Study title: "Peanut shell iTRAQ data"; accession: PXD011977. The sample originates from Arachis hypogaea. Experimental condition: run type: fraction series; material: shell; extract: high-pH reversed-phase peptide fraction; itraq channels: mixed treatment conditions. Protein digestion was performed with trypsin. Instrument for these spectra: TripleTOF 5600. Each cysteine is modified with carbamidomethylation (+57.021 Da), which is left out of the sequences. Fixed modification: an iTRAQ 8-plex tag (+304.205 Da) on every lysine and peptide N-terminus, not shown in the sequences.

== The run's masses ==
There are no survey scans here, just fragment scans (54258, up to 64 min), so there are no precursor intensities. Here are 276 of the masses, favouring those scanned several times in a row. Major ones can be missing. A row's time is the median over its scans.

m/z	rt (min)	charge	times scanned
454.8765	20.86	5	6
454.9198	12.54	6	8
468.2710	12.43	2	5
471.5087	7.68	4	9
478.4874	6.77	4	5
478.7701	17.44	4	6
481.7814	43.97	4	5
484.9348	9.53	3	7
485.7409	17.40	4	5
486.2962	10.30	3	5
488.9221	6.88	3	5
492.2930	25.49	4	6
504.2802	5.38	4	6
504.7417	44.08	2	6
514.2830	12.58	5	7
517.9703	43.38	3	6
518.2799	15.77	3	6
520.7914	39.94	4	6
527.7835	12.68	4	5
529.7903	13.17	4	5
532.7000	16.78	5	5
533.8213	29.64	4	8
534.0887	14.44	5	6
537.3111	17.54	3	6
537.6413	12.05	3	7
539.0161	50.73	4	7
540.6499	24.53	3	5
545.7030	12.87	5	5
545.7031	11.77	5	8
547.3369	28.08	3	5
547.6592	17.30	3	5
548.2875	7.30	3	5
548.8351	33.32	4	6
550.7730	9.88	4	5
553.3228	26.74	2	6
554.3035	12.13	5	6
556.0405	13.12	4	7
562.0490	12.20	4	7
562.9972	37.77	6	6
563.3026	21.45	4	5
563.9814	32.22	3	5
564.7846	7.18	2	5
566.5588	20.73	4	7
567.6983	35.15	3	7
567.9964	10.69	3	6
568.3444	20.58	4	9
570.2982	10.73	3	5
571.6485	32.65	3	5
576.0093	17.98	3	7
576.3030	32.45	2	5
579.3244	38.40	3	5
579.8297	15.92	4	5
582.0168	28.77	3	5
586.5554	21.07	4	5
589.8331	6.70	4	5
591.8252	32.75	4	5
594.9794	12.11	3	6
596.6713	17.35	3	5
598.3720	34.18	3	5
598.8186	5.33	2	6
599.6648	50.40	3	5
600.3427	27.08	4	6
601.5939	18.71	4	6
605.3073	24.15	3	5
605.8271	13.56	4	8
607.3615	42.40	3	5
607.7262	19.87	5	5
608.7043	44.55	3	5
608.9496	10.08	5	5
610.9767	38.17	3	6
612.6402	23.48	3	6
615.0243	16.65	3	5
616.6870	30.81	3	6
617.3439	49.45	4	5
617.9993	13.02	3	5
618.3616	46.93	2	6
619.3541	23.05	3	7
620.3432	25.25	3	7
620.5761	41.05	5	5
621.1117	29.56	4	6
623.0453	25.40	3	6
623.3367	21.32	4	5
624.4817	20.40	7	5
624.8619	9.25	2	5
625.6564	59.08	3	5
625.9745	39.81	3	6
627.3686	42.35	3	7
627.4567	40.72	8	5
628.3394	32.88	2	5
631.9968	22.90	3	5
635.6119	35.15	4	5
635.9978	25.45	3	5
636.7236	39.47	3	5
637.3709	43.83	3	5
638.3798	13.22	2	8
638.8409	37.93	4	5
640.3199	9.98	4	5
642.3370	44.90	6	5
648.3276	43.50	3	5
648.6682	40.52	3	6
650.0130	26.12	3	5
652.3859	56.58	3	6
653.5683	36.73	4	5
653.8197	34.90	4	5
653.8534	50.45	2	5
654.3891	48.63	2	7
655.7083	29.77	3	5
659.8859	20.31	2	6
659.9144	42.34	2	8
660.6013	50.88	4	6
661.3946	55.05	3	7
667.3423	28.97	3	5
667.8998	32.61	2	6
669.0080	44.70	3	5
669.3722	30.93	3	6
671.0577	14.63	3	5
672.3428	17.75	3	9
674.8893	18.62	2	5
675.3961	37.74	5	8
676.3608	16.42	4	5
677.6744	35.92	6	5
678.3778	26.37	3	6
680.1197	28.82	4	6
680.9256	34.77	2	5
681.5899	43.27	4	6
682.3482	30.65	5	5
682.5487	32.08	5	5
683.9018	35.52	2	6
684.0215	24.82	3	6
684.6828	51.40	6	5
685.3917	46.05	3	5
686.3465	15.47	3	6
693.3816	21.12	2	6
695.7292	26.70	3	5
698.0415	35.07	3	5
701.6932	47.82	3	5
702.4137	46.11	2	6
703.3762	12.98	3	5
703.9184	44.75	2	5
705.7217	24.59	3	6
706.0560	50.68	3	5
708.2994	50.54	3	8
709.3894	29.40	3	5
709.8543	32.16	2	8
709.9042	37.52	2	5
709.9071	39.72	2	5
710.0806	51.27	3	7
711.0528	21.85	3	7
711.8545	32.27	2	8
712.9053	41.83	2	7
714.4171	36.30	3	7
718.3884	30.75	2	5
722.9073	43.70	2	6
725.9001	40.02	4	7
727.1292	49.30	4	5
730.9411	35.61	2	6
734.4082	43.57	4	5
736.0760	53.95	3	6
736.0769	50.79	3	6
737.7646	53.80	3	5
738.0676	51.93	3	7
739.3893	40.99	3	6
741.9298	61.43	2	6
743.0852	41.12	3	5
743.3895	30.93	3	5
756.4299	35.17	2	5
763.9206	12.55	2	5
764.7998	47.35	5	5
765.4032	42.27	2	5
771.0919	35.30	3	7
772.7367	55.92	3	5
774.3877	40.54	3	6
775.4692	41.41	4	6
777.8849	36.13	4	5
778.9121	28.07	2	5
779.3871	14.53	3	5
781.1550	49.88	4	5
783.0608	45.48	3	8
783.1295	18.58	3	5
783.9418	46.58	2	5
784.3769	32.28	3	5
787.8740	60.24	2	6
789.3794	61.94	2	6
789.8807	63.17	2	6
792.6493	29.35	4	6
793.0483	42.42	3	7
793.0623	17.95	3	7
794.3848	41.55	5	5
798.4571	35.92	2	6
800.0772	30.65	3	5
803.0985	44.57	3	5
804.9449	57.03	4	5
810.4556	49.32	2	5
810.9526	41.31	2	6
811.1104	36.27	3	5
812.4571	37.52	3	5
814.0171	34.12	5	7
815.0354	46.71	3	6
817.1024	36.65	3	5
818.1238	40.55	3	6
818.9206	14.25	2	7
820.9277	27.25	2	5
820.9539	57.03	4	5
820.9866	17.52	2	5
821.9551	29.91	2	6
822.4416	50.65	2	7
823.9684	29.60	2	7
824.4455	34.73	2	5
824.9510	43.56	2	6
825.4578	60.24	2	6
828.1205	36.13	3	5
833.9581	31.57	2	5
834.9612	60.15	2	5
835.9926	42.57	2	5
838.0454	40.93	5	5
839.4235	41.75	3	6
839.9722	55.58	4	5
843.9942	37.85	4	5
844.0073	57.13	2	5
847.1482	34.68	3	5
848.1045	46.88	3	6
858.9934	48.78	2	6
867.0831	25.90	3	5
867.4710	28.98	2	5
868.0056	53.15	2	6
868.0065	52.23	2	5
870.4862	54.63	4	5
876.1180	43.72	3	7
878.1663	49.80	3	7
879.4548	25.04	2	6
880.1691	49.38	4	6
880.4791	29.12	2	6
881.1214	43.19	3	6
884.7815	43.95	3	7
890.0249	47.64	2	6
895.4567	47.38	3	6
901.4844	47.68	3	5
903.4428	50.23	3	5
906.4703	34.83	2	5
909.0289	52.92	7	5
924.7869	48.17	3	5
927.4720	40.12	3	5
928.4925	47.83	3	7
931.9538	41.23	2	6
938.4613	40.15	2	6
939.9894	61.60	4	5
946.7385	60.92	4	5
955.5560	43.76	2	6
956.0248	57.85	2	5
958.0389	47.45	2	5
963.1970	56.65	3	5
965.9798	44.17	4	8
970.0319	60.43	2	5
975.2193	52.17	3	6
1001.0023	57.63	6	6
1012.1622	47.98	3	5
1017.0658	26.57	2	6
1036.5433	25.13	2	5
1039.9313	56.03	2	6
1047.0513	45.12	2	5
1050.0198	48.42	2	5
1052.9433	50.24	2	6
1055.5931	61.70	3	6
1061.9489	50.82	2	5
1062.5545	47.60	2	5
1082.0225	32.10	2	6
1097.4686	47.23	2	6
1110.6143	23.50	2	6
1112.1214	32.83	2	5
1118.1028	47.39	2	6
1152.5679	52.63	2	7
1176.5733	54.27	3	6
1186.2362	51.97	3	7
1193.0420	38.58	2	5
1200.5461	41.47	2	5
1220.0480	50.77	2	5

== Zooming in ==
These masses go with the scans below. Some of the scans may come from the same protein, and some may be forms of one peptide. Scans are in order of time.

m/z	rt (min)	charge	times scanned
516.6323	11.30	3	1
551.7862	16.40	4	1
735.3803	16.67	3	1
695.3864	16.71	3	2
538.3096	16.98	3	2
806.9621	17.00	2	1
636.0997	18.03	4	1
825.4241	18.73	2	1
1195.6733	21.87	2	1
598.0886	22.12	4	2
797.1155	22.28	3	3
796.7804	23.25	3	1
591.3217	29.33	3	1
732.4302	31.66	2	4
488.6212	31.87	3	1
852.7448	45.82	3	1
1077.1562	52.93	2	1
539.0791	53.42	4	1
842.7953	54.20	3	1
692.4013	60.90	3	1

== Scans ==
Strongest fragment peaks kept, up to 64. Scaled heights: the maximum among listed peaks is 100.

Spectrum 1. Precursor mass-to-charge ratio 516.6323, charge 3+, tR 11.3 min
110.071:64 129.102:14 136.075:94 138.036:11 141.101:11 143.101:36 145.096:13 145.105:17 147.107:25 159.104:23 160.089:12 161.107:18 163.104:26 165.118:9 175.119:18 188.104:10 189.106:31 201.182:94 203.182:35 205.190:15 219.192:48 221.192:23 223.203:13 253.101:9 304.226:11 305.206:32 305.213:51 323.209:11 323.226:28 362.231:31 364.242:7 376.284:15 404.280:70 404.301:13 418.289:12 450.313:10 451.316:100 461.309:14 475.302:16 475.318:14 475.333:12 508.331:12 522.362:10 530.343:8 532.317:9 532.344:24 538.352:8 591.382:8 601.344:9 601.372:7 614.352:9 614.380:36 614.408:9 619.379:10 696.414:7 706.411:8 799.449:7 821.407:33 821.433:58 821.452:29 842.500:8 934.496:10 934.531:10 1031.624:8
Interpreted peaks: 451.316 [y1] | 614.380 [y2] | 364.242 [y3(2+)] | 842.500 [y4] | 404.280 [b1] | 475.318 [b2] | 532.344 [b3] | 619.379 [b4] | 706.411 [b5] | 821.433 [b6] | 934.531 [b7] | 601.372 [b4-H2O] | 376.284 [a1] | 591.382 [a4] | 136.075 [Imm-Y] | 305.213 [whole tag]
Putative IDs:
1. VAGSSDLYK, probability 0.99

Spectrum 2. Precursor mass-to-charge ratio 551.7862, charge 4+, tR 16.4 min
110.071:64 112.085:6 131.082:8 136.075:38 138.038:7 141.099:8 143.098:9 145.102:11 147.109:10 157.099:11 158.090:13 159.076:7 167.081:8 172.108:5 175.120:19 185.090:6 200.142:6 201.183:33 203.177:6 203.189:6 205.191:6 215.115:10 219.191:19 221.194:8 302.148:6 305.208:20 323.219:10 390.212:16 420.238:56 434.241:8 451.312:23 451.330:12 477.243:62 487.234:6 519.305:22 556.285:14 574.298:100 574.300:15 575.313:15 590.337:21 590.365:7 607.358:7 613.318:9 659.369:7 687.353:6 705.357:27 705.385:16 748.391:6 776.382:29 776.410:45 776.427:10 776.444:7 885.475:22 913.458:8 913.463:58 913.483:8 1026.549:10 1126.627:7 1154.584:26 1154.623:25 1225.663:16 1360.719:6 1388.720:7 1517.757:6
Interpreted peaks: 175.120 [y1] | 390.212 [y4] | 477.243 [y5] | 574.298 [y6] | 420.238 [b1] | 519.305 [b2] | 590.337 [b3] | 705.385 [b4] | 776.410 [b5] | 913.463 [b6] | 1026.549 [b7] | 1154.623 [b8] | 1225.663 [b9] | 613.318 [b9(2+)] | 1388.720 [b10] | 1517.757 [b11] | 158.090 [y1-NH3] | 215.115 [y2-NH3] | 302.148 [y3-NH3] | 556.285 [y6-H2O] | 687.353 [b4-H2O] | 885.475 [a6] | 1360.719 [a10] | 131.082 [int. SA-CO] | 159.076 [int. SA] | 110.071 [Imm-H] | 136.075 [Imm-Y]
Putative IDs:
1. DVAN(+0.98)AHIQAYEIPSASGR, probability 0.99

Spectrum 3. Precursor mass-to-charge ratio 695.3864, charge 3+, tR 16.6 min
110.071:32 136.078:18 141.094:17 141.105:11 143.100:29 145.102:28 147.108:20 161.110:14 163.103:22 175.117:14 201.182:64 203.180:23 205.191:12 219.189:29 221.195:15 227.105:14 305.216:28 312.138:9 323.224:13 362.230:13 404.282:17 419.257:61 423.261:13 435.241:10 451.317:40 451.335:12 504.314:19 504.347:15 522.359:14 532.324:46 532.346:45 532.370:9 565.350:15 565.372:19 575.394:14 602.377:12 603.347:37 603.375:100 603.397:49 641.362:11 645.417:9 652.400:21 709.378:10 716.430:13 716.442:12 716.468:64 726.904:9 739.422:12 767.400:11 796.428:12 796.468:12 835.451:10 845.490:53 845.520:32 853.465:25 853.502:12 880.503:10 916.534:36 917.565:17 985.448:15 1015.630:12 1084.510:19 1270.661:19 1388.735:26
Interpreted peaks: 451.317 [y1] | 565.350 [y2] | 652.400 [y3] | 739.422 [y4] | 853.465 [y6] | 419.257 [b1] | 532.346 [b2] | 603.375 [b3] | 716.468 [b4] | 845.490 [b5] | 916.534 [b6] | 835.451 [y6-H2O] | 504.347 [a2]
Putative IDs:
1. NLAIEAVSEGGSSNK, probability 0.99

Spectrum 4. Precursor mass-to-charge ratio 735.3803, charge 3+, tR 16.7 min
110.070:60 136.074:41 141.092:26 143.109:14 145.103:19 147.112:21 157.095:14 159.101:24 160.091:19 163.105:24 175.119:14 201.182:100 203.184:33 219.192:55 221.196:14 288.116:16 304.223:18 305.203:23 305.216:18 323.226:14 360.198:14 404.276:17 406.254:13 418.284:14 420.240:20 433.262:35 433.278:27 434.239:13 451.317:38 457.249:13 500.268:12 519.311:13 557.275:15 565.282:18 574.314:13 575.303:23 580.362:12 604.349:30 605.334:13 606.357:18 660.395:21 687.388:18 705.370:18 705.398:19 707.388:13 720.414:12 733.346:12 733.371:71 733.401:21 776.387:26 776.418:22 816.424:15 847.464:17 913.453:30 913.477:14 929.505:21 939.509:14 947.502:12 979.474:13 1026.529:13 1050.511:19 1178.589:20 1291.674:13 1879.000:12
The same neutral mass as scan 2, in a different charge state and at about the same time. The peaks in common include that scan's b1, b2, b4, b5, b6 and y1.
Interpreted peaks: 175.119 [y1] | 160.091 [y3(2+)] | 687.388 [y7] | 816.424 [y8] | 979.474 [y9] | 1050.511 [y10] | 1178.589 [y11] | 1291.674 [y12] | 420.240 [b1] | 519.311 [b2] | 705.370 [b4] | 776.418 [b5] | 913.477 [b6] | 457.249 [b6(2+)] | 557.275 [y6-NH3] | 110.070 [Imm-H] | 136.074 [Imm-Y] | 305.216 [whole tag]
Putative IDs:
1. DVAN(+0.98)AHIQAYEIPSASGR, probability 0.98

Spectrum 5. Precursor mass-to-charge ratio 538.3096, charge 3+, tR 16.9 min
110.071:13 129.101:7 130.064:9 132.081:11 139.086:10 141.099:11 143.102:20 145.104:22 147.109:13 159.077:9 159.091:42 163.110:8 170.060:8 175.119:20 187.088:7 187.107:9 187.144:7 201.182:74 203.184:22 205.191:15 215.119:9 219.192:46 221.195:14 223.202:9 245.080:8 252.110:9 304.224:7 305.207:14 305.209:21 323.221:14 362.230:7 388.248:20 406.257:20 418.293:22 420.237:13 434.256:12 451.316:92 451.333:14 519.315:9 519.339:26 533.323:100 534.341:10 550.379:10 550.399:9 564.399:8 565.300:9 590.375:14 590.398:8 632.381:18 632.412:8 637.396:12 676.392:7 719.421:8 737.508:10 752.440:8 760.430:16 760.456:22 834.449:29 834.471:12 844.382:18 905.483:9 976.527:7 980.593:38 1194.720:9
Interpreted peaks: 451.316 [y1] | 637.396 [y2] | 406.257 [b1] | 519.339 [b2] | 590.375 [b3] | 719.421 [b4] | 834.449 [b5] | 905.483 [b6] | 976.527 [b7] | 159.091 [Imm-W] | 305.209 [whole tag]
Putative IDs:
1. TLAEDAAWK, probability 0.99

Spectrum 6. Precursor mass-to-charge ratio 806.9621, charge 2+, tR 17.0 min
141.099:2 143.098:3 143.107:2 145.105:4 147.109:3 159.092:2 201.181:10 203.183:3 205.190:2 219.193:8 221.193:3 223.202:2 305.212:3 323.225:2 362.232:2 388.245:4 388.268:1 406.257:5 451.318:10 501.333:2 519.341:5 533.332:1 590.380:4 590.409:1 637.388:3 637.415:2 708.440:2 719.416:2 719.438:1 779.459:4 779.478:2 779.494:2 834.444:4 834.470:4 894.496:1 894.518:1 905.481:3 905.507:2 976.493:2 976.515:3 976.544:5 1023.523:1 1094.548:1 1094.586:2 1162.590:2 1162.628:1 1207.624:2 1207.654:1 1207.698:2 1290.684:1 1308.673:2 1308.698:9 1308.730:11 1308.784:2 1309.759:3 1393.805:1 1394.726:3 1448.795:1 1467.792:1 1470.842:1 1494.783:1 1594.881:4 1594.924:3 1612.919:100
Same neutral mass as scan 5, in a different charge state and at about the same time. Shared peaks include scan 5's b2, b3, b4, b5, b6, b7, y1 and y2.
Interpreted peaks: 451.318 [y1] | 637.388 [y2] | 708.440 [y3] | 779.478 [y4] | 894.496 [y5] | 1023.523 [y6] | 1094.586 [y7] | 1207.654 [y8] | 406.257 [b1] | 519.341 [b2] | 590.380 [b3] | 719.416 [b4] | 834.444 [b5] | 905.481 [b6] | 976.515 [b7] | 1162.590 [b8] | 501.333 [b2-H2O] | 159.092 [Imm-W] | 305.212 [whole tag]
Putative IDs:
1. TLAEDAAWK, probability 0.99

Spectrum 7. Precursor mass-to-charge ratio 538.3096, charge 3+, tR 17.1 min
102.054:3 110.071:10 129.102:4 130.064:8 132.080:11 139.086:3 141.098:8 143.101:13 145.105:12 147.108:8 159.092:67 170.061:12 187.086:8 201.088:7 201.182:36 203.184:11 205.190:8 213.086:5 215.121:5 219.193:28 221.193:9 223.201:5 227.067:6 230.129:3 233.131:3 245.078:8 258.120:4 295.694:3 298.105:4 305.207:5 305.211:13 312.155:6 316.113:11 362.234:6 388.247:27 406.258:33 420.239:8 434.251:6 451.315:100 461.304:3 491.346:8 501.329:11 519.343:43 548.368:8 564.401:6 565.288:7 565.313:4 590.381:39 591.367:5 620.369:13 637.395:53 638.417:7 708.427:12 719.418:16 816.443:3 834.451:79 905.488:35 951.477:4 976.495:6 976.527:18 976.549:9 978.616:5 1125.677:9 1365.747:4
The same precursor as scan 5 and at about the same time. The peaks in common include that scan's b2, b3, b4, b5, b6, b7, y1 and y2.
Interpreted peaks: 451.315 [y1] | 637.395 [y2] | 708.427 [y3] | 406.258 [b1] | 519.343 [b2] | 590.381 [b3] | 719.418 [b4] | 834.451 [b5] | 905.488 [b6] | 976.527 [b7] | 620.369 [y2-NH3] | 501.329 [b2-H2O] | 816.443 [b5-H2O] | 491.346 [a2] | 201.088 [int. AE] | 227.067 [int. ED-H2O] | 245.078 [int. ED] | 298.105 [int. AED-H2O] | 316.113 [int. AED] | 102.054 [Imm-E] | 159.092 [Imm-W] | 305.211 [whole tag]
Putative IDs:
1. TLAEDAAWK, probability 0.99

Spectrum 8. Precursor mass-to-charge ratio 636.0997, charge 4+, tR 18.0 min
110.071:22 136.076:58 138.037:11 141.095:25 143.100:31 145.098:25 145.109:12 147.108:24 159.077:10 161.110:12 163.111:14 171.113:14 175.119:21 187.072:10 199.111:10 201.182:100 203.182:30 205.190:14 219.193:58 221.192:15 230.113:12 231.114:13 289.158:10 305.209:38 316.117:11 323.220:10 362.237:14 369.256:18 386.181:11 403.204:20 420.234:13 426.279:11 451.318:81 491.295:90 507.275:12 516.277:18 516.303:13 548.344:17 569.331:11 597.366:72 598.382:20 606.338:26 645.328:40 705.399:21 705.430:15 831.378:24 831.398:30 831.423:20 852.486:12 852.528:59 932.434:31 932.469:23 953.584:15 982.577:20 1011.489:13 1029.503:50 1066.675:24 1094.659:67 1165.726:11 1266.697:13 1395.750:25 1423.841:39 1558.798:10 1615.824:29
Interpreted peaks: 451.318 [y1] | 598.382 [y2] | 362.237 [b1] | 569.331 [b5(2+)] | 1266.697 [b6] | 1395.750 [b7] | 1558.798 [b8] | 1615.824 [b9] | 136.076 [Imm-Y] | 305.209 [whole tag]
Putative IDs:
1. GLKDDEEYGVTQFK, probability 0.90
2. KNEIVFTAPTGEEINNR isolated at M+1, probability 0.05
The fragments do not clearly separate these candidates.

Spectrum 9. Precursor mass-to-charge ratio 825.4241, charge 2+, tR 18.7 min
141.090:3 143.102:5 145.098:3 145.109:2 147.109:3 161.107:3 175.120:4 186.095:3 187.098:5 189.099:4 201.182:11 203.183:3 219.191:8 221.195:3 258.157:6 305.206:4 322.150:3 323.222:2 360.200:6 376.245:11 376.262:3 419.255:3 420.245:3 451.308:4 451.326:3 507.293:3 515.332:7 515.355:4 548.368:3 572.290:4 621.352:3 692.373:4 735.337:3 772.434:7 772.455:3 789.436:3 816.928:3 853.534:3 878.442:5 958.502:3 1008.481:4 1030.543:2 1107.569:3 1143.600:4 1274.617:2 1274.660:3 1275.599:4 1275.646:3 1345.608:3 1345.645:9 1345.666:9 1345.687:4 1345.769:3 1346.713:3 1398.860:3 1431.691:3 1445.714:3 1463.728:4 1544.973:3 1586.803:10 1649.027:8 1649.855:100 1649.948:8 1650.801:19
Interpreted peaks: 175.120 [y1] | 515.332 [y4] | 772.434 [y7] | 958.502 [y9] | 572.290 [y11(2+)] | 1274.617 [y12] | 376.245 [b1] | 507.293 [b2] | 692.373 [b4] | 878.442 [b6] | 1345.645 [b11-NH3] | 816.928 [p-NH3(2+)] | 1649.855 [p]
Putative IDs:
1. AMNAADAADQVIR, probability 0.90

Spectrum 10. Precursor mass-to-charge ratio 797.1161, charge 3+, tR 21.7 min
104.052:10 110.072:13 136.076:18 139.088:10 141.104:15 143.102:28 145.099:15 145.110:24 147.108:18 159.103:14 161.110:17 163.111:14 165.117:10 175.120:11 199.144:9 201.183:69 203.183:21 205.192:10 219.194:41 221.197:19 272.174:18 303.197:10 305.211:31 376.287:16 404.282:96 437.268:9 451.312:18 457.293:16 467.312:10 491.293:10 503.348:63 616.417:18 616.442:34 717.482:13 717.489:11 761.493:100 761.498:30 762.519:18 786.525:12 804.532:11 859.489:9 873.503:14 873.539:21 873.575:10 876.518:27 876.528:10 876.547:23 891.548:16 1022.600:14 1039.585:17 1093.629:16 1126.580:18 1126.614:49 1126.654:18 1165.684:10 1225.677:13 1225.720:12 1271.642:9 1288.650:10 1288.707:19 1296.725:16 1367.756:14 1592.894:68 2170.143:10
Interpreted peaks: 175.120 [y1] | 272.174 [y2] | 761.493 [y4] | 876.518 [y5] | 1039.585 [y6] | 1126.614 [y7] | 1225.677 [y8] | 1296.725 [y9] | 1367.756 [y10] | 404.282 [b1] | 503.348 [b2] | 616.442 [b3] | 717.482 [b4] | 891.548 [b6] | 1022.600 [b7] | 1093.629 [b8] | 859.489 [y5-NH3] | 873.539 [b6-H2O] | 376.287 [a1] | 104.052 [Imm-M] | 136.076 [Imm-Y] | 305.211 [whole tag]
Putative IDs:
1. VVLTSSMAAVSYN(+0.98)GKPR, probability 0.99

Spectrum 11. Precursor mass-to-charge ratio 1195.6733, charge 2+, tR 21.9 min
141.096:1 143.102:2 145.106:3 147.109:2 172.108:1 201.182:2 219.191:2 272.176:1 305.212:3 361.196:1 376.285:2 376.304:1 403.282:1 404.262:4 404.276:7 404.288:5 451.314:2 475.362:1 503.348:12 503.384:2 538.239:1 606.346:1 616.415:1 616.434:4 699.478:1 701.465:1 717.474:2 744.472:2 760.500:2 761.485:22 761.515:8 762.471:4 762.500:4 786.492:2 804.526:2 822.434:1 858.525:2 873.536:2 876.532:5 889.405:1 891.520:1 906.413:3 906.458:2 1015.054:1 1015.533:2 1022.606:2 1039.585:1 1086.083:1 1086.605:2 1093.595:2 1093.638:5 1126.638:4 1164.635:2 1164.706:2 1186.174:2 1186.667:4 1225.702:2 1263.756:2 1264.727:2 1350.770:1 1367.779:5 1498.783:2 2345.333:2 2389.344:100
Interpreted peaks: 272.176 [y2] | 761.485 [y4] | 876.532 [y5] | 1039.585 [y6] | 1126.638 [y7] | 1225.702 [y8] | 1367.779 [y10] | 1498.783 [y11] | 404.276 [b1] | 503.348 [b2] | 616.434 [b3] | 717.474 [b4] | 804.526 [b5] | 1022.606 [b7] | 1093.638 [b8] | 1263.756 [b10] | 1350.770 [b11] | 744.472 [y4-NH3] | 699.478 [b4-H2O] | 786.492 [b5-H2O] | 873.536 [b6-H2O] | 376.285 [a1] | 475.362 [a2] | 1186.174 [p-H2O(2+)] | 1186.667 [p-NH3(2+)]
Putative IDs:
1. VVLTSSMAAVSYN(+0.98)GKPR isolated at M+1, probability 0.90

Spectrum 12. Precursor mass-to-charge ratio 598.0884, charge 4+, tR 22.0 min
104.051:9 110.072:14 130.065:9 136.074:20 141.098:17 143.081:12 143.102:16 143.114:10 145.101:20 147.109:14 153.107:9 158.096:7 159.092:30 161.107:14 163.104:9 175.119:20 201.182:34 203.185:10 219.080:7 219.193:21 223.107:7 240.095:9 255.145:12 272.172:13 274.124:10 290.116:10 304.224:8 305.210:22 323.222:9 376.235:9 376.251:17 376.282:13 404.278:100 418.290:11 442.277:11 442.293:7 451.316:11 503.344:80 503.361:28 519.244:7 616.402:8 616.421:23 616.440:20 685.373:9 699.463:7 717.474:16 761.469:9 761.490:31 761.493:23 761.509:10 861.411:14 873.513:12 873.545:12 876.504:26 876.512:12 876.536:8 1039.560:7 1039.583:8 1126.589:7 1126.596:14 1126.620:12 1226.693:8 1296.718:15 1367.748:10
Same neutral mass as scan 10, in a different charge state and at about the same time. Shared peaks include that scan's y1, y2, y4, y5, y6, y7, y9 and y10.
Interpreted peaks: 175.119 [y1] | 272.172 [y2] | 761.493 [y4] | 876.512 [y5] | 1039.583 [y6] | 1126.620 [y7] | 1296.718 [y9] | 1367.748 [y10] | 404.278 [b1] | 503.344 [b2] | 616.440 [b3] | 717.474 [b4] | 255.145 [y2-NH3] | 699.463 [b4-H2O] | 873.545 [b6-H2O] | 376.282 [a1] | 290.116 [int. SMA] | 104.051 [Imm-M] | 136.074 [Imm-Y] | 305.210 [whole tag]
Putative IDs:
1. VVLTSSMAAVSYN(+0.98)GKPR, probability 0.99

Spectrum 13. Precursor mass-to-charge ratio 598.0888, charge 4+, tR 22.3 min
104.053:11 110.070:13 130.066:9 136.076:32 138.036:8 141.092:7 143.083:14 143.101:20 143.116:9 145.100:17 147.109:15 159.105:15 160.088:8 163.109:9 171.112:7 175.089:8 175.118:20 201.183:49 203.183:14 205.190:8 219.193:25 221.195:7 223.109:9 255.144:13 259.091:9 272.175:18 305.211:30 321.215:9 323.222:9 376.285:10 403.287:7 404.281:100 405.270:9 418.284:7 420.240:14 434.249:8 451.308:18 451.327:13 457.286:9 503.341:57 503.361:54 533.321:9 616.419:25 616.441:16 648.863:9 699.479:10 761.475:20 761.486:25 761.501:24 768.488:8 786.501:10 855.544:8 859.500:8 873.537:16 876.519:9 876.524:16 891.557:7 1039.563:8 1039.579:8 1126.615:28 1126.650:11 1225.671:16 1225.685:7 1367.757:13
The same neutral mass as scan 10, in a different charge state. The peaks in common include that scan's y1, y2, y4, y5, y6, y7, y8 and y10.
Interpreted peaks: 175.118 [y1] | 272.175 [y2] | 761.486 [y4] | 876.519 [y5] | 1039.579 [y6] | 1126.615 [y7] | 1225.685 [y8] | 648.863 [y9(2+)] | 1367.757 [y10] | 404.281 [b1] | 503.341 [b2] | 616.441 [b3] | 891.557 [b6] | 255.144 [y2-NH3] | 859.500 [y5-NH3] | 699.479 [b4-H2O] | 786.501 [b5-H2O] | 873.537 [b6-H2O] | 376.285 [a1] | 143.083 [int. AA] | 143.116 [int. AV-CO] | 171.112 [int. AV] | 104.053 [Imm-M] | 136.076 [Imm-Y] | 305.211 [whole tag]
Putative IDs:
1. VVLTSSMAAVSYN(+0.98)GKPR, probability 0.99

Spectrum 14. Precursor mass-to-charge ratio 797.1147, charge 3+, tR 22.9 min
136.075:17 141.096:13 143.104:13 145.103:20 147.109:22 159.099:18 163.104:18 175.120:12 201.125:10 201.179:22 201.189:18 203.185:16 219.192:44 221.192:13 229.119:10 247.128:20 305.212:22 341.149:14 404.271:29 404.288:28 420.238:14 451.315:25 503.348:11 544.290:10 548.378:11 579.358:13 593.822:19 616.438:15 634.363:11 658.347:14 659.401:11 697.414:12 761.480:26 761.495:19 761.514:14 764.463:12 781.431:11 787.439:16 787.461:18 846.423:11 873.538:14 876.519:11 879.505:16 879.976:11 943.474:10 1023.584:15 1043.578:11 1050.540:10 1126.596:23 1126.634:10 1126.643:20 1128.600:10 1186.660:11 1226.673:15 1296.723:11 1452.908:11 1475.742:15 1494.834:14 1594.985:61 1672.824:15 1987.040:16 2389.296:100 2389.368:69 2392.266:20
The same neutral mass as scan 12, in a different charge state. Shared peaks include scan 12's b1, b2, b3, y1, y4, y5, y7 and y9.
Interpreted peaks: 175.120 [y1] | 761.495 [y4] | 876.519 [y5] | 1126.634 [y7] | 1296.723 [y9] | 404.288 [b1] | 503.348 [b2] | 616.438 [b3] | 873.538 [b6-H2O] | 136.075 [Imm-Y] | 305.212 [whole tag]
Putative IDs:
1. VVLTSSMAAVSYN(+0.98)GKPR, probability 0.90

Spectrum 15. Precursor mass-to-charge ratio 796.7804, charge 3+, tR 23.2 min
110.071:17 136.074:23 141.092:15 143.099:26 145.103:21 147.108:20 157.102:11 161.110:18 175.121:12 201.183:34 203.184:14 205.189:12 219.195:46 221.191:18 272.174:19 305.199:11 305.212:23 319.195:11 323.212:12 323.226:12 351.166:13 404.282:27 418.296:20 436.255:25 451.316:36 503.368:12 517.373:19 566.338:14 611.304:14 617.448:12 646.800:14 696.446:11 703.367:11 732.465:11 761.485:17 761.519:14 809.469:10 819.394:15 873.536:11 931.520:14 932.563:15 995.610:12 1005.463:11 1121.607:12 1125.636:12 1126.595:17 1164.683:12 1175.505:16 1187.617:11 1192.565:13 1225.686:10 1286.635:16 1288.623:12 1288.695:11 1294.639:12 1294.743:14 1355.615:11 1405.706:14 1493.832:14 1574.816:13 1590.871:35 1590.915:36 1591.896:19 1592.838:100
Compared with scan 14, this peptide measures about 1.00 Da lighter. The peaks in common include scan 14's b1, y1 and y4. Moved by the same mass: scan 14's y7 to 1125.636.
Interpreted peaks: 175.121 [y1] | 272.174 [y2] | 761.485 [y4] | 1125.636 [y7] | 404.282 [b1] | 873.536 [b6-H2O] | 136.074 [Imm-Y] | 305.212 [whole tag]
Putative IDs:
1. VVLTSSMAAVSYNGKPR, probability 0.90

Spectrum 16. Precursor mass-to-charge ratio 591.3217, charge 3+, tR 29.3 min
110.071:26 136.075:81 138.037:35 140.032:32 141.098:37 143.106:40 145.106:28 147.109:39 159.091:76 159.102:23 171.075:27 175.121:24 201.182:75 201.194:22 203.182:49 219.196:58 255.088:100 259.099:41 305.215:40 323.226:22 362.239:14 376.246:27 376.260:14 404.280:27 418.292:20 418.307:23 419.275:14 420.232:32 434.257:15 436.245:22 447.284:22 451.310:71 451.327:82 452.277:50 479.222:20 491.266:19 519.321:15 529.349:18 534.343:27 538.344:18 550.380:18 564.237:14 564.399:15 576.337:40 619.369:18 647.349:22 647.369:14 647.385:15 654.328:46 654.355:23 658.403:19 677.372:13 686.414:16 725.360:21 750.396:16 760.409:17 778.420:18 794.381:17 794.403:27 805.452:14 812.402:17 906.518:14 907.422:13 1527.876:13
Interpreted peaks: 451.310 [y1] | 550.380 [y2] | 376.246 [b1] | 447.284 [b2] | 576.337 [b3] | 647.369 [b4] | 778.420 [b5] | 654.328 [y8-H2O(2+)] | 760.409 [b5-H2O] | 619.369 [a4] | 159.091 [Imm-W]
Putative IDs:
1. AAEAMEEWVK, probability 0.99

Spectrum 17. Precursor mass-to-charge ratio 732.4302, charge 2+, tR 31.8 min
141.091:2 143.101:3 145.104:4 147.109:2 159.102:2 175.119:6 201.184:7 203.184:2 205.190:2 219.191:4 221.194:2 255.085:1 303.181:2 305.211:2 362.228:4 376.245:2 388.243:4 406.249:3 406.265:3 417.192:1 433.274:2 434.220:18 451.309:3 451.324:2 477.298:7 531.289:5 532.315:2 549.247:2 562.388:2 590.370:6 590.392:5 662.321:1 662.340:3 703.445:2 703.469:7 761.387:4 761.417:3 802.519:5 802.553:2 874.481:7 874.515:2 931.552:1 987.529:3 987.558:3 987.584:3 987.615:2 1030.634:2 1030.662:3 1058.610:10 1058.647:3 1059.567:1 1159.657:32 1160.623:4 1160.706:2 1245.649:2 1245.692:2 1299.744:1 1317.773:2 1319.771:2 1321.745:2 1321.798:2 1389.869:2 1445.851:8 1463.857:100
Interpreted peaks: 175.119 [y1] | 303.181 [y2] | 434.220 [y3] | 549.247 [y4] | 662.321 [y5] | 761.387 [y6] | 874.481 [y7] | 987.558 [y8] | 1058.610 [y9] | 406.265 [b1] | 477.298 [b2] | 590.392 [b3] | 703.469 [b4] | 802.519 [b5] | 1030.634 [b7] | 417.192 [y3-NH3] | 562.388 [a3] | 1463.857 [p] | 305.211 [whole tag]
Putative IDs:
1. TALLVIDMQR, probability 0.99

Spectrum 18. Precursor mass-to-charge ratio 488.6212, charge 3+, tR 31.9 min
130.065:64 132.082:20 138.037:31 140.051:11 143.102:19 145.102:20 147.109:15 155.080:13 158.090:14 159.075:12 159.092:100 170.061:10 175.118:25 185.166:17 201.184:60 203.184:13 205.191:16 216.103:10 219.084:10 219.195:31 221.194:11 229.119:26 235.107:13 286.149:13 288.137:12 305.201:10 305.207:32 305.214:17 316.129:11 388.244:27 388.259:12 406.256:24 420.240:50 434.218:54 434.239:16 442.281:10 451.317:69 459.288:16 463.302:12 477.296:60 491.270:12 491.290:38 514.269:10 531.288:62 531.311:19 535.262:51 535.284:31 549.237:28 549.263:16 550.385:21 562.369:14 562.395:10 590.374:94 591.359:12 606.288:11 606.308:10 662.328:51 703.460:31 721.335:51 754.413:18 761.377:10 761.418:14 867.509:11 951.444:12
Same neutral mass as scan 17, in a different charge state and at about the same time. Recurring here: that scan's b1, b2, b4, y1, y3, y4, y5 and y6.
Interpreted peaks: 175.118 [y1] | 434.218 [y3] | 549.237 [y4] | 662.328 [y5] | 761.377 [y6] | 406.256 [b1] | 477.296 [b2] | 590.374 [b3] | 703.460 [b4] | 158.090 [y1-NH3] | 286.149 [y2-NH3] | 459.288 [b2-H2O] | 562.395 [a3]
Putative IDs:
1. TALLVIDMQR, probability 0.99

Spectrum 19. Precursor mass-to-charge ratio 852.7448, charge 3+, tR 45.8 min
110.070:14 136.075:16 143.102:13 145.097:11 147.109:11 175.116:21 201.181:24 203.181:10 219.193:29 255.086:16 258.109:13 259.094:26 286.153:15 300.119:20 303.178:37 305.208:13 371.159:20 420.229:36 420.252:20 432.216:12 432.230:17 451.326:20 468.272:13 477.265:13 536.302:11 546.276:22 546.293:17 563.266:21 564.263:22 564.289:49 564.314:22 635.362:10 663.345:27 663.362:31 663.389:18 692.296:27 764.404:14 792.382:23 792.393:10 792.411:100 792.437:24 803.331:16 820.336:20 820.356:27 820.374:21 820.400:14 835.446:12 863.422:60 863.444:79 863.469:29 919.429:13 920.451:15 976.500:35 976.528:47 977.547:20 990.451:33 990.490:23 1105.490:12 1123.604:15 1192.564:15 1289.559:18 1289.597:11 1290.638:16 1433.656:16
Interpreted peaks: 175.116 [y1] | 303.178 [y2] | 432.216 [y3] | 563.266 [y4] | 692.296 [y5] | 820.356 [y6] | 919.429 [y7] | 990.451 [y8] | 1105.490 [y9] | 1289.597 [y11] | 1433.656 [y13] | 477.265 [b2] | 564.289 [b3] | 663.362 [b4] | 792.411 [b5] | 863.444 [b6] | 976.528 [b7] | 1123.604 [b8] | 286.153 [y2-NH3] | 803.331 [y6-NH3] | 546.276 [b3-H2O] | 536.302 [a3] | 835.446 [a6] | 258.109 [int. QE] | 300.119 [int. PSD] | 371.159 [int. PSDA]
Putative IDs:
1. DGSVEALFSGPSDAVQEMEQR, probability 0.99

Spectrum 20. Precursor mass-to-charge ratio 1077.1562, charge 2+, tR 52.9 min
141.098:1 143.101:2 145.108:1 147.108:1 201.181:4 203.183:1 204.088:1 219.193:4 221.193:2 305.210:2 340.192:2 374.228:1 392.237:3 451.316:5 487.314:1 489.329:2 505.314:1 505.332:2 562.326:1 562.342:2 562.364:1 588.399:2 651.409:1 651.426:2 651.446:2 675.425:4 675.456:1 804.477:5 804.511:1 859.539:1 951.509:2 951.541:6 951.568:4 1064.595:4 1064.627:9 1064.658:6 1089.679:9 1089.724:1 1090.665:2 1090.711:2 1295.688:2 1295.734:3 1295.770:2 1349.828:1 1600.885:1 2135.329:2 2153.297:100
Interpreted peaks: 451.316 [y1] | 651.426 [y3] | 1089.679 [y7] | 1349.828 [y9] | 392.237 [b1] | 505.332 [b2] | 562.342 [b3] | 675.425 [b4] | 804.477 [b5] | 951.541 [b6] | 1064.627 [b7] | 487.314 [b2-H2O] | 2153.297 [p] | 305.210 [whole tag]
Putative IDs:
1. SLGIEFIPLEVSLK, probability 0.50
2. SLGLEFIPLEVSLK, probability 0.50
These differ only by I and L, which have the same mass.

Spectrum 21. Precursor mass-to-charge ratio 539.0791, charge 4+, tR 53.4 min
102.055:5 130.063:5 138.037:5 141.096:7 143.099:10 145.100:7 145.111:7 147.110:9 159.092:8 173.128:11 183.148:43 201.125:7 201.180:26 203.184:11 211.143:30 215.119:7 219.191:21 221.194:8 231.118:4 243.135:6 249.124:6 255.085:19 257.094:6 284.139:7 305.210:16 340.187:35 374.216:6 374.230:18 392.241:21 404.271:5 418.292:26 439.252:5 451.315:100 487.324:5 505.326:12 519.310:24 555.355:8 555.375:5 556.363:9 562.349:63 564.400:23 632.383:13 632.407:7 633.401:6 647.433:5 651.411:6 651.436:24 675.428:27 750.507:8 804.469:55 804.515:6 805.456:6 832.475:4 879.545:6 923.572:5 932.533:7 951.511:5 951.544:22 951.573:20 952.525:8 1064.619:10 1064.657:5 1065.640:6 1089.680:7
Interpreted peaks: 451.315 [y1] | 564.400 [y2] | 651.436 [y3] | 750.507 [y4] | 879.545 [y5] | 1089.680 [y7] | 392.241 [b1] | 505.326 [b2] | 562.349 [b3] | 675.428 [b4] | 804.469 [b5] | 951.544 [b6] | 1064.619 [b7] | 487.324 [b2-H2O] | 647.433 [a4] | 183.148 [int. IP-CO] | 211.143 [int. IP] | 243.135 [int. IE] | 340.187 [int. PLE] | 439.252 [int. PLEV] | 102.055 [Imm-E] | 305.210 [whole tag]
Putative IDs:
1. SLGIEFIPLEVSLK, probability 0.50
2. SLGLEFIPLEVSLK, probability 0.50
These differ only by I and L, which have the same mass.

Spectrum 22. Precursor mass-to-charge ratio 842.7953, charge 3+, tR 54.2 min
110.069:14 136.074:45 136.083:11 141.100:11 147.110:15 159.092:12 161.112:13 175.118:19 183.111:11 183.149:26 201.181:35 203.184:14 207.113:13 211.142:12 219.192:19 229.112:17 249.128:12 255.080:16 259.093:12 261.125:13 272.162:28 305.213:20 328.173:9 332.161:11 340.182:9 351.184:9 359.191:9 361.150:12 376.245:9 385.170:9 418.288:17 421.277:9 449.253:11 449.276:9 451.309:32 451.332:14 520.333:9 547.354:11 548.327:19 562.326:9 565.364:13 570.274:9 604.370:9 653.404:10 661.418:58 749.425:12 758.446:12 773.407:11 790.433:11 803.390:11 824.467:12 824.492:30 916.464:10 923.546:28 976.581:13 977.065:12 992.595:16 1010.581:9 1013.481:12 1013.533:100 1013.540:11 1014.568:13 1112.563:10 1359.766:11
Interpreted peaks: 175.118 [y1] | 803.390 [y6] | 916.464 [y7] | 1013.533 [y8] | 548.327 [b3] | 661.418 [b4] | 824.492 [b5] | 923.546 [b6] | 1010.581 [b7] | 421.277 [a2] | 520.333 [a3] | 136.074 [Imm-Y] | 305.213 [whole tag]
Putative IDs:
1. GSVLYVSFGSLVPLEEEQIR, probability 0.90

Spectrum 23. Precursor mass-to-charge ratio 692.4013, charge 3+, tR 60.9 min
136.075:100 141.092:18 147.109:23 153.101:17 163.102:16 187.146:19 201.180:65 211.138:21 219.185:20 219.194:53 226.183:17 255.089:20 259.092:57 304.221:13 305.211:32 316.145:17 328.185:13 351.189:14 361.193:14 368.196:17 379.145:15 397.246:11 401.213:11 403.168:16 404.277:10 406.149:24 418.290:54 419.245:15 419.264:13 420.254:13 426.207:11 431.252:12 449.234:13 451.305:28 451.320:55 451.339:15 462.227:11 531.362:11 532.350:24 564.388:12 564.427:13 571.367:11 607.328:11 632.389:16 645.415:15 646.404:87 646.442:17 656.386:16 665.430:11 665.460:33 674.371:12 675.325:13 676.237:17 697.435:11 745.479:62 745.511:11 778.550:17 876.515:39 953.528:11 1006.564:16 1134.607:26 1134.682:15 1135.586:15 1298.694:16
Interpreted peaks: 451.320 [y1] | 665.460 [y3] | 418.290 [b1] | 646.404 [b3] | 745.479 [b4] | 876.515 [b5] | 1134.607 [b7] | 328.185 [int. LDV] | 136.075 [Imm-Y]
Putative IDs:
1. LLDVMEEYLTLK, probability 0.90

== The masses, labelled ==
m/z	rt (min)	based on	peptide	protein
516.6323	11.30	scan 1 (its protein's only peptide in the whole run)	VAGSSDLYK	isoamylase (A0A445C9C7) (rests on one peptide)
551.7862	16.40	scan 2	DVAN(+0.98)AHIQAYEIPSASGR	NAD-dependent epimerase/dehydratase domain-containing protein (A0A445A1J4)
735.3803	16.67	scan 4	DVAN(+0.98)AHIQAYEIPSASGR	NAD-dependent epimerase/dehydratase domain-containing protein (A0A445A1J4)
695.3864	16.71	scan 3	NLAIEAVSEGGSSNK	Glycosyltransferase (A0A444ZQY2)
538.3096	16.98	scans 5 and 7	TLAEDAAWK	NAD-dependent epimerase/dehydratase domain-containing protein (A0A445A1J4)
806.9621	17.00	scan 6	TLAEDAAWK	NAD-dependent epimerase/dehydratase domain-containing protein (A0A445A1J4)
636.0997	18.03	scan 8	GLKDDEEYGVTQFK	Glycosyltransferase (A0A444ZQY2)
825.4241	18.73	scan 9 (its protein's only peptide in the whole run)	AMNAADAADQVIR	Symplekin (A0A445BTX5) (rests on one peptide)
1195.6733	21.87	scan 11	VVLTSSMAAVSYN(+0.98)GKPR isolated at M+1	NAD-dependent epimerase/dehydratase domain-containing protein (A0A445A1J4)
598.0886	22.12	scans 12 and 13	VVLTSSMAAVSYN(+0.98)GKPR	NAD-dependent epimerase/dehydratase domain-containing protein (A0A445A1J4)
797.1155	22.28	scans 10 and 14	VVLTSSMAAVSYN(+0.98)GKPR	NAD-dependent epimerase/dehydratase domain-containing protein (A0A445A1J4)
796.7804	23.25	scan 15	VVLTSSMAAVSYNGKPR	NAD-dependent epimerase/dehydratase domain-containing protein (A0A445A1J4)
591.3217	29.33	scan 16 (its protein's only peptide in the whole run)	AAEAMEEWVK	UDP-arabinopyranose mutase (A0A445DCU5) (rests on one peptide)
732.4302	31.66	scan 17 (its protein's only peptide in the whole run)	TALLVIDMQR	Isochorismatase-like domain-containing protein (A0A444XCK0) (rests on one peptide)
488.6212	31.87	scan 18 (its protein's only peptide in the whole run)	TALLVIDMQR	Isochorismatase-like domain-containing protein (A0A444XCK0) (rests on one peptide)
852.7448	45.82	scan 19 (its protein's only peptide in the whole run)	DGSVEALFSGPSDAVQEMEQR	acylphosphatase (A0A445E6Y8) (rests on one peptide)
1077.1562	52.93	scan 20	SLGIEFIPLEVSLK (I or L uncertain)	NAD-dependent epimerase/dehydratase domain-containing protein (A0A445A1J4)
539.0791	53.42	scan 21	SLGIEFIPLEVSLK (I or L uncertain)	NAD-dependent epimerase/dehydratase domain-containing protein (A0A445A1J4)
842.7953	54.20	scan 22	GSVLYVSFGSLVPLEEEQIR	Glycosyltransferase (A0A444ZQY2)
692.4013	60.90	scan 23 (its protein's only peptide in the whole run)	LLDVMEEYLTLK	Chromatin structure-remodeling complex protein (A0A445DK19) (rests on one peptide)

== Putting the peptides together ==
- Scans 2, 4, 5, 6, 7, 10, 11, 12, 13, 14, 15, 20 and 21: 4 peptides of NAD-dependent epimerase/dehydratase domain-containing protein (Ahy_B03g065406, A0A445A1J4). These scans cover residues 124-140, 169-177, 232-249 and 298-311 of its 325 residues.
- Scans 3, 8 and 22: 3 peptides of Glycosyltransferase (Ahy_B04g073551, A0A444ZQY2). These scans cover residues 242-255, 269-288 and 427-441 of its 453 residues.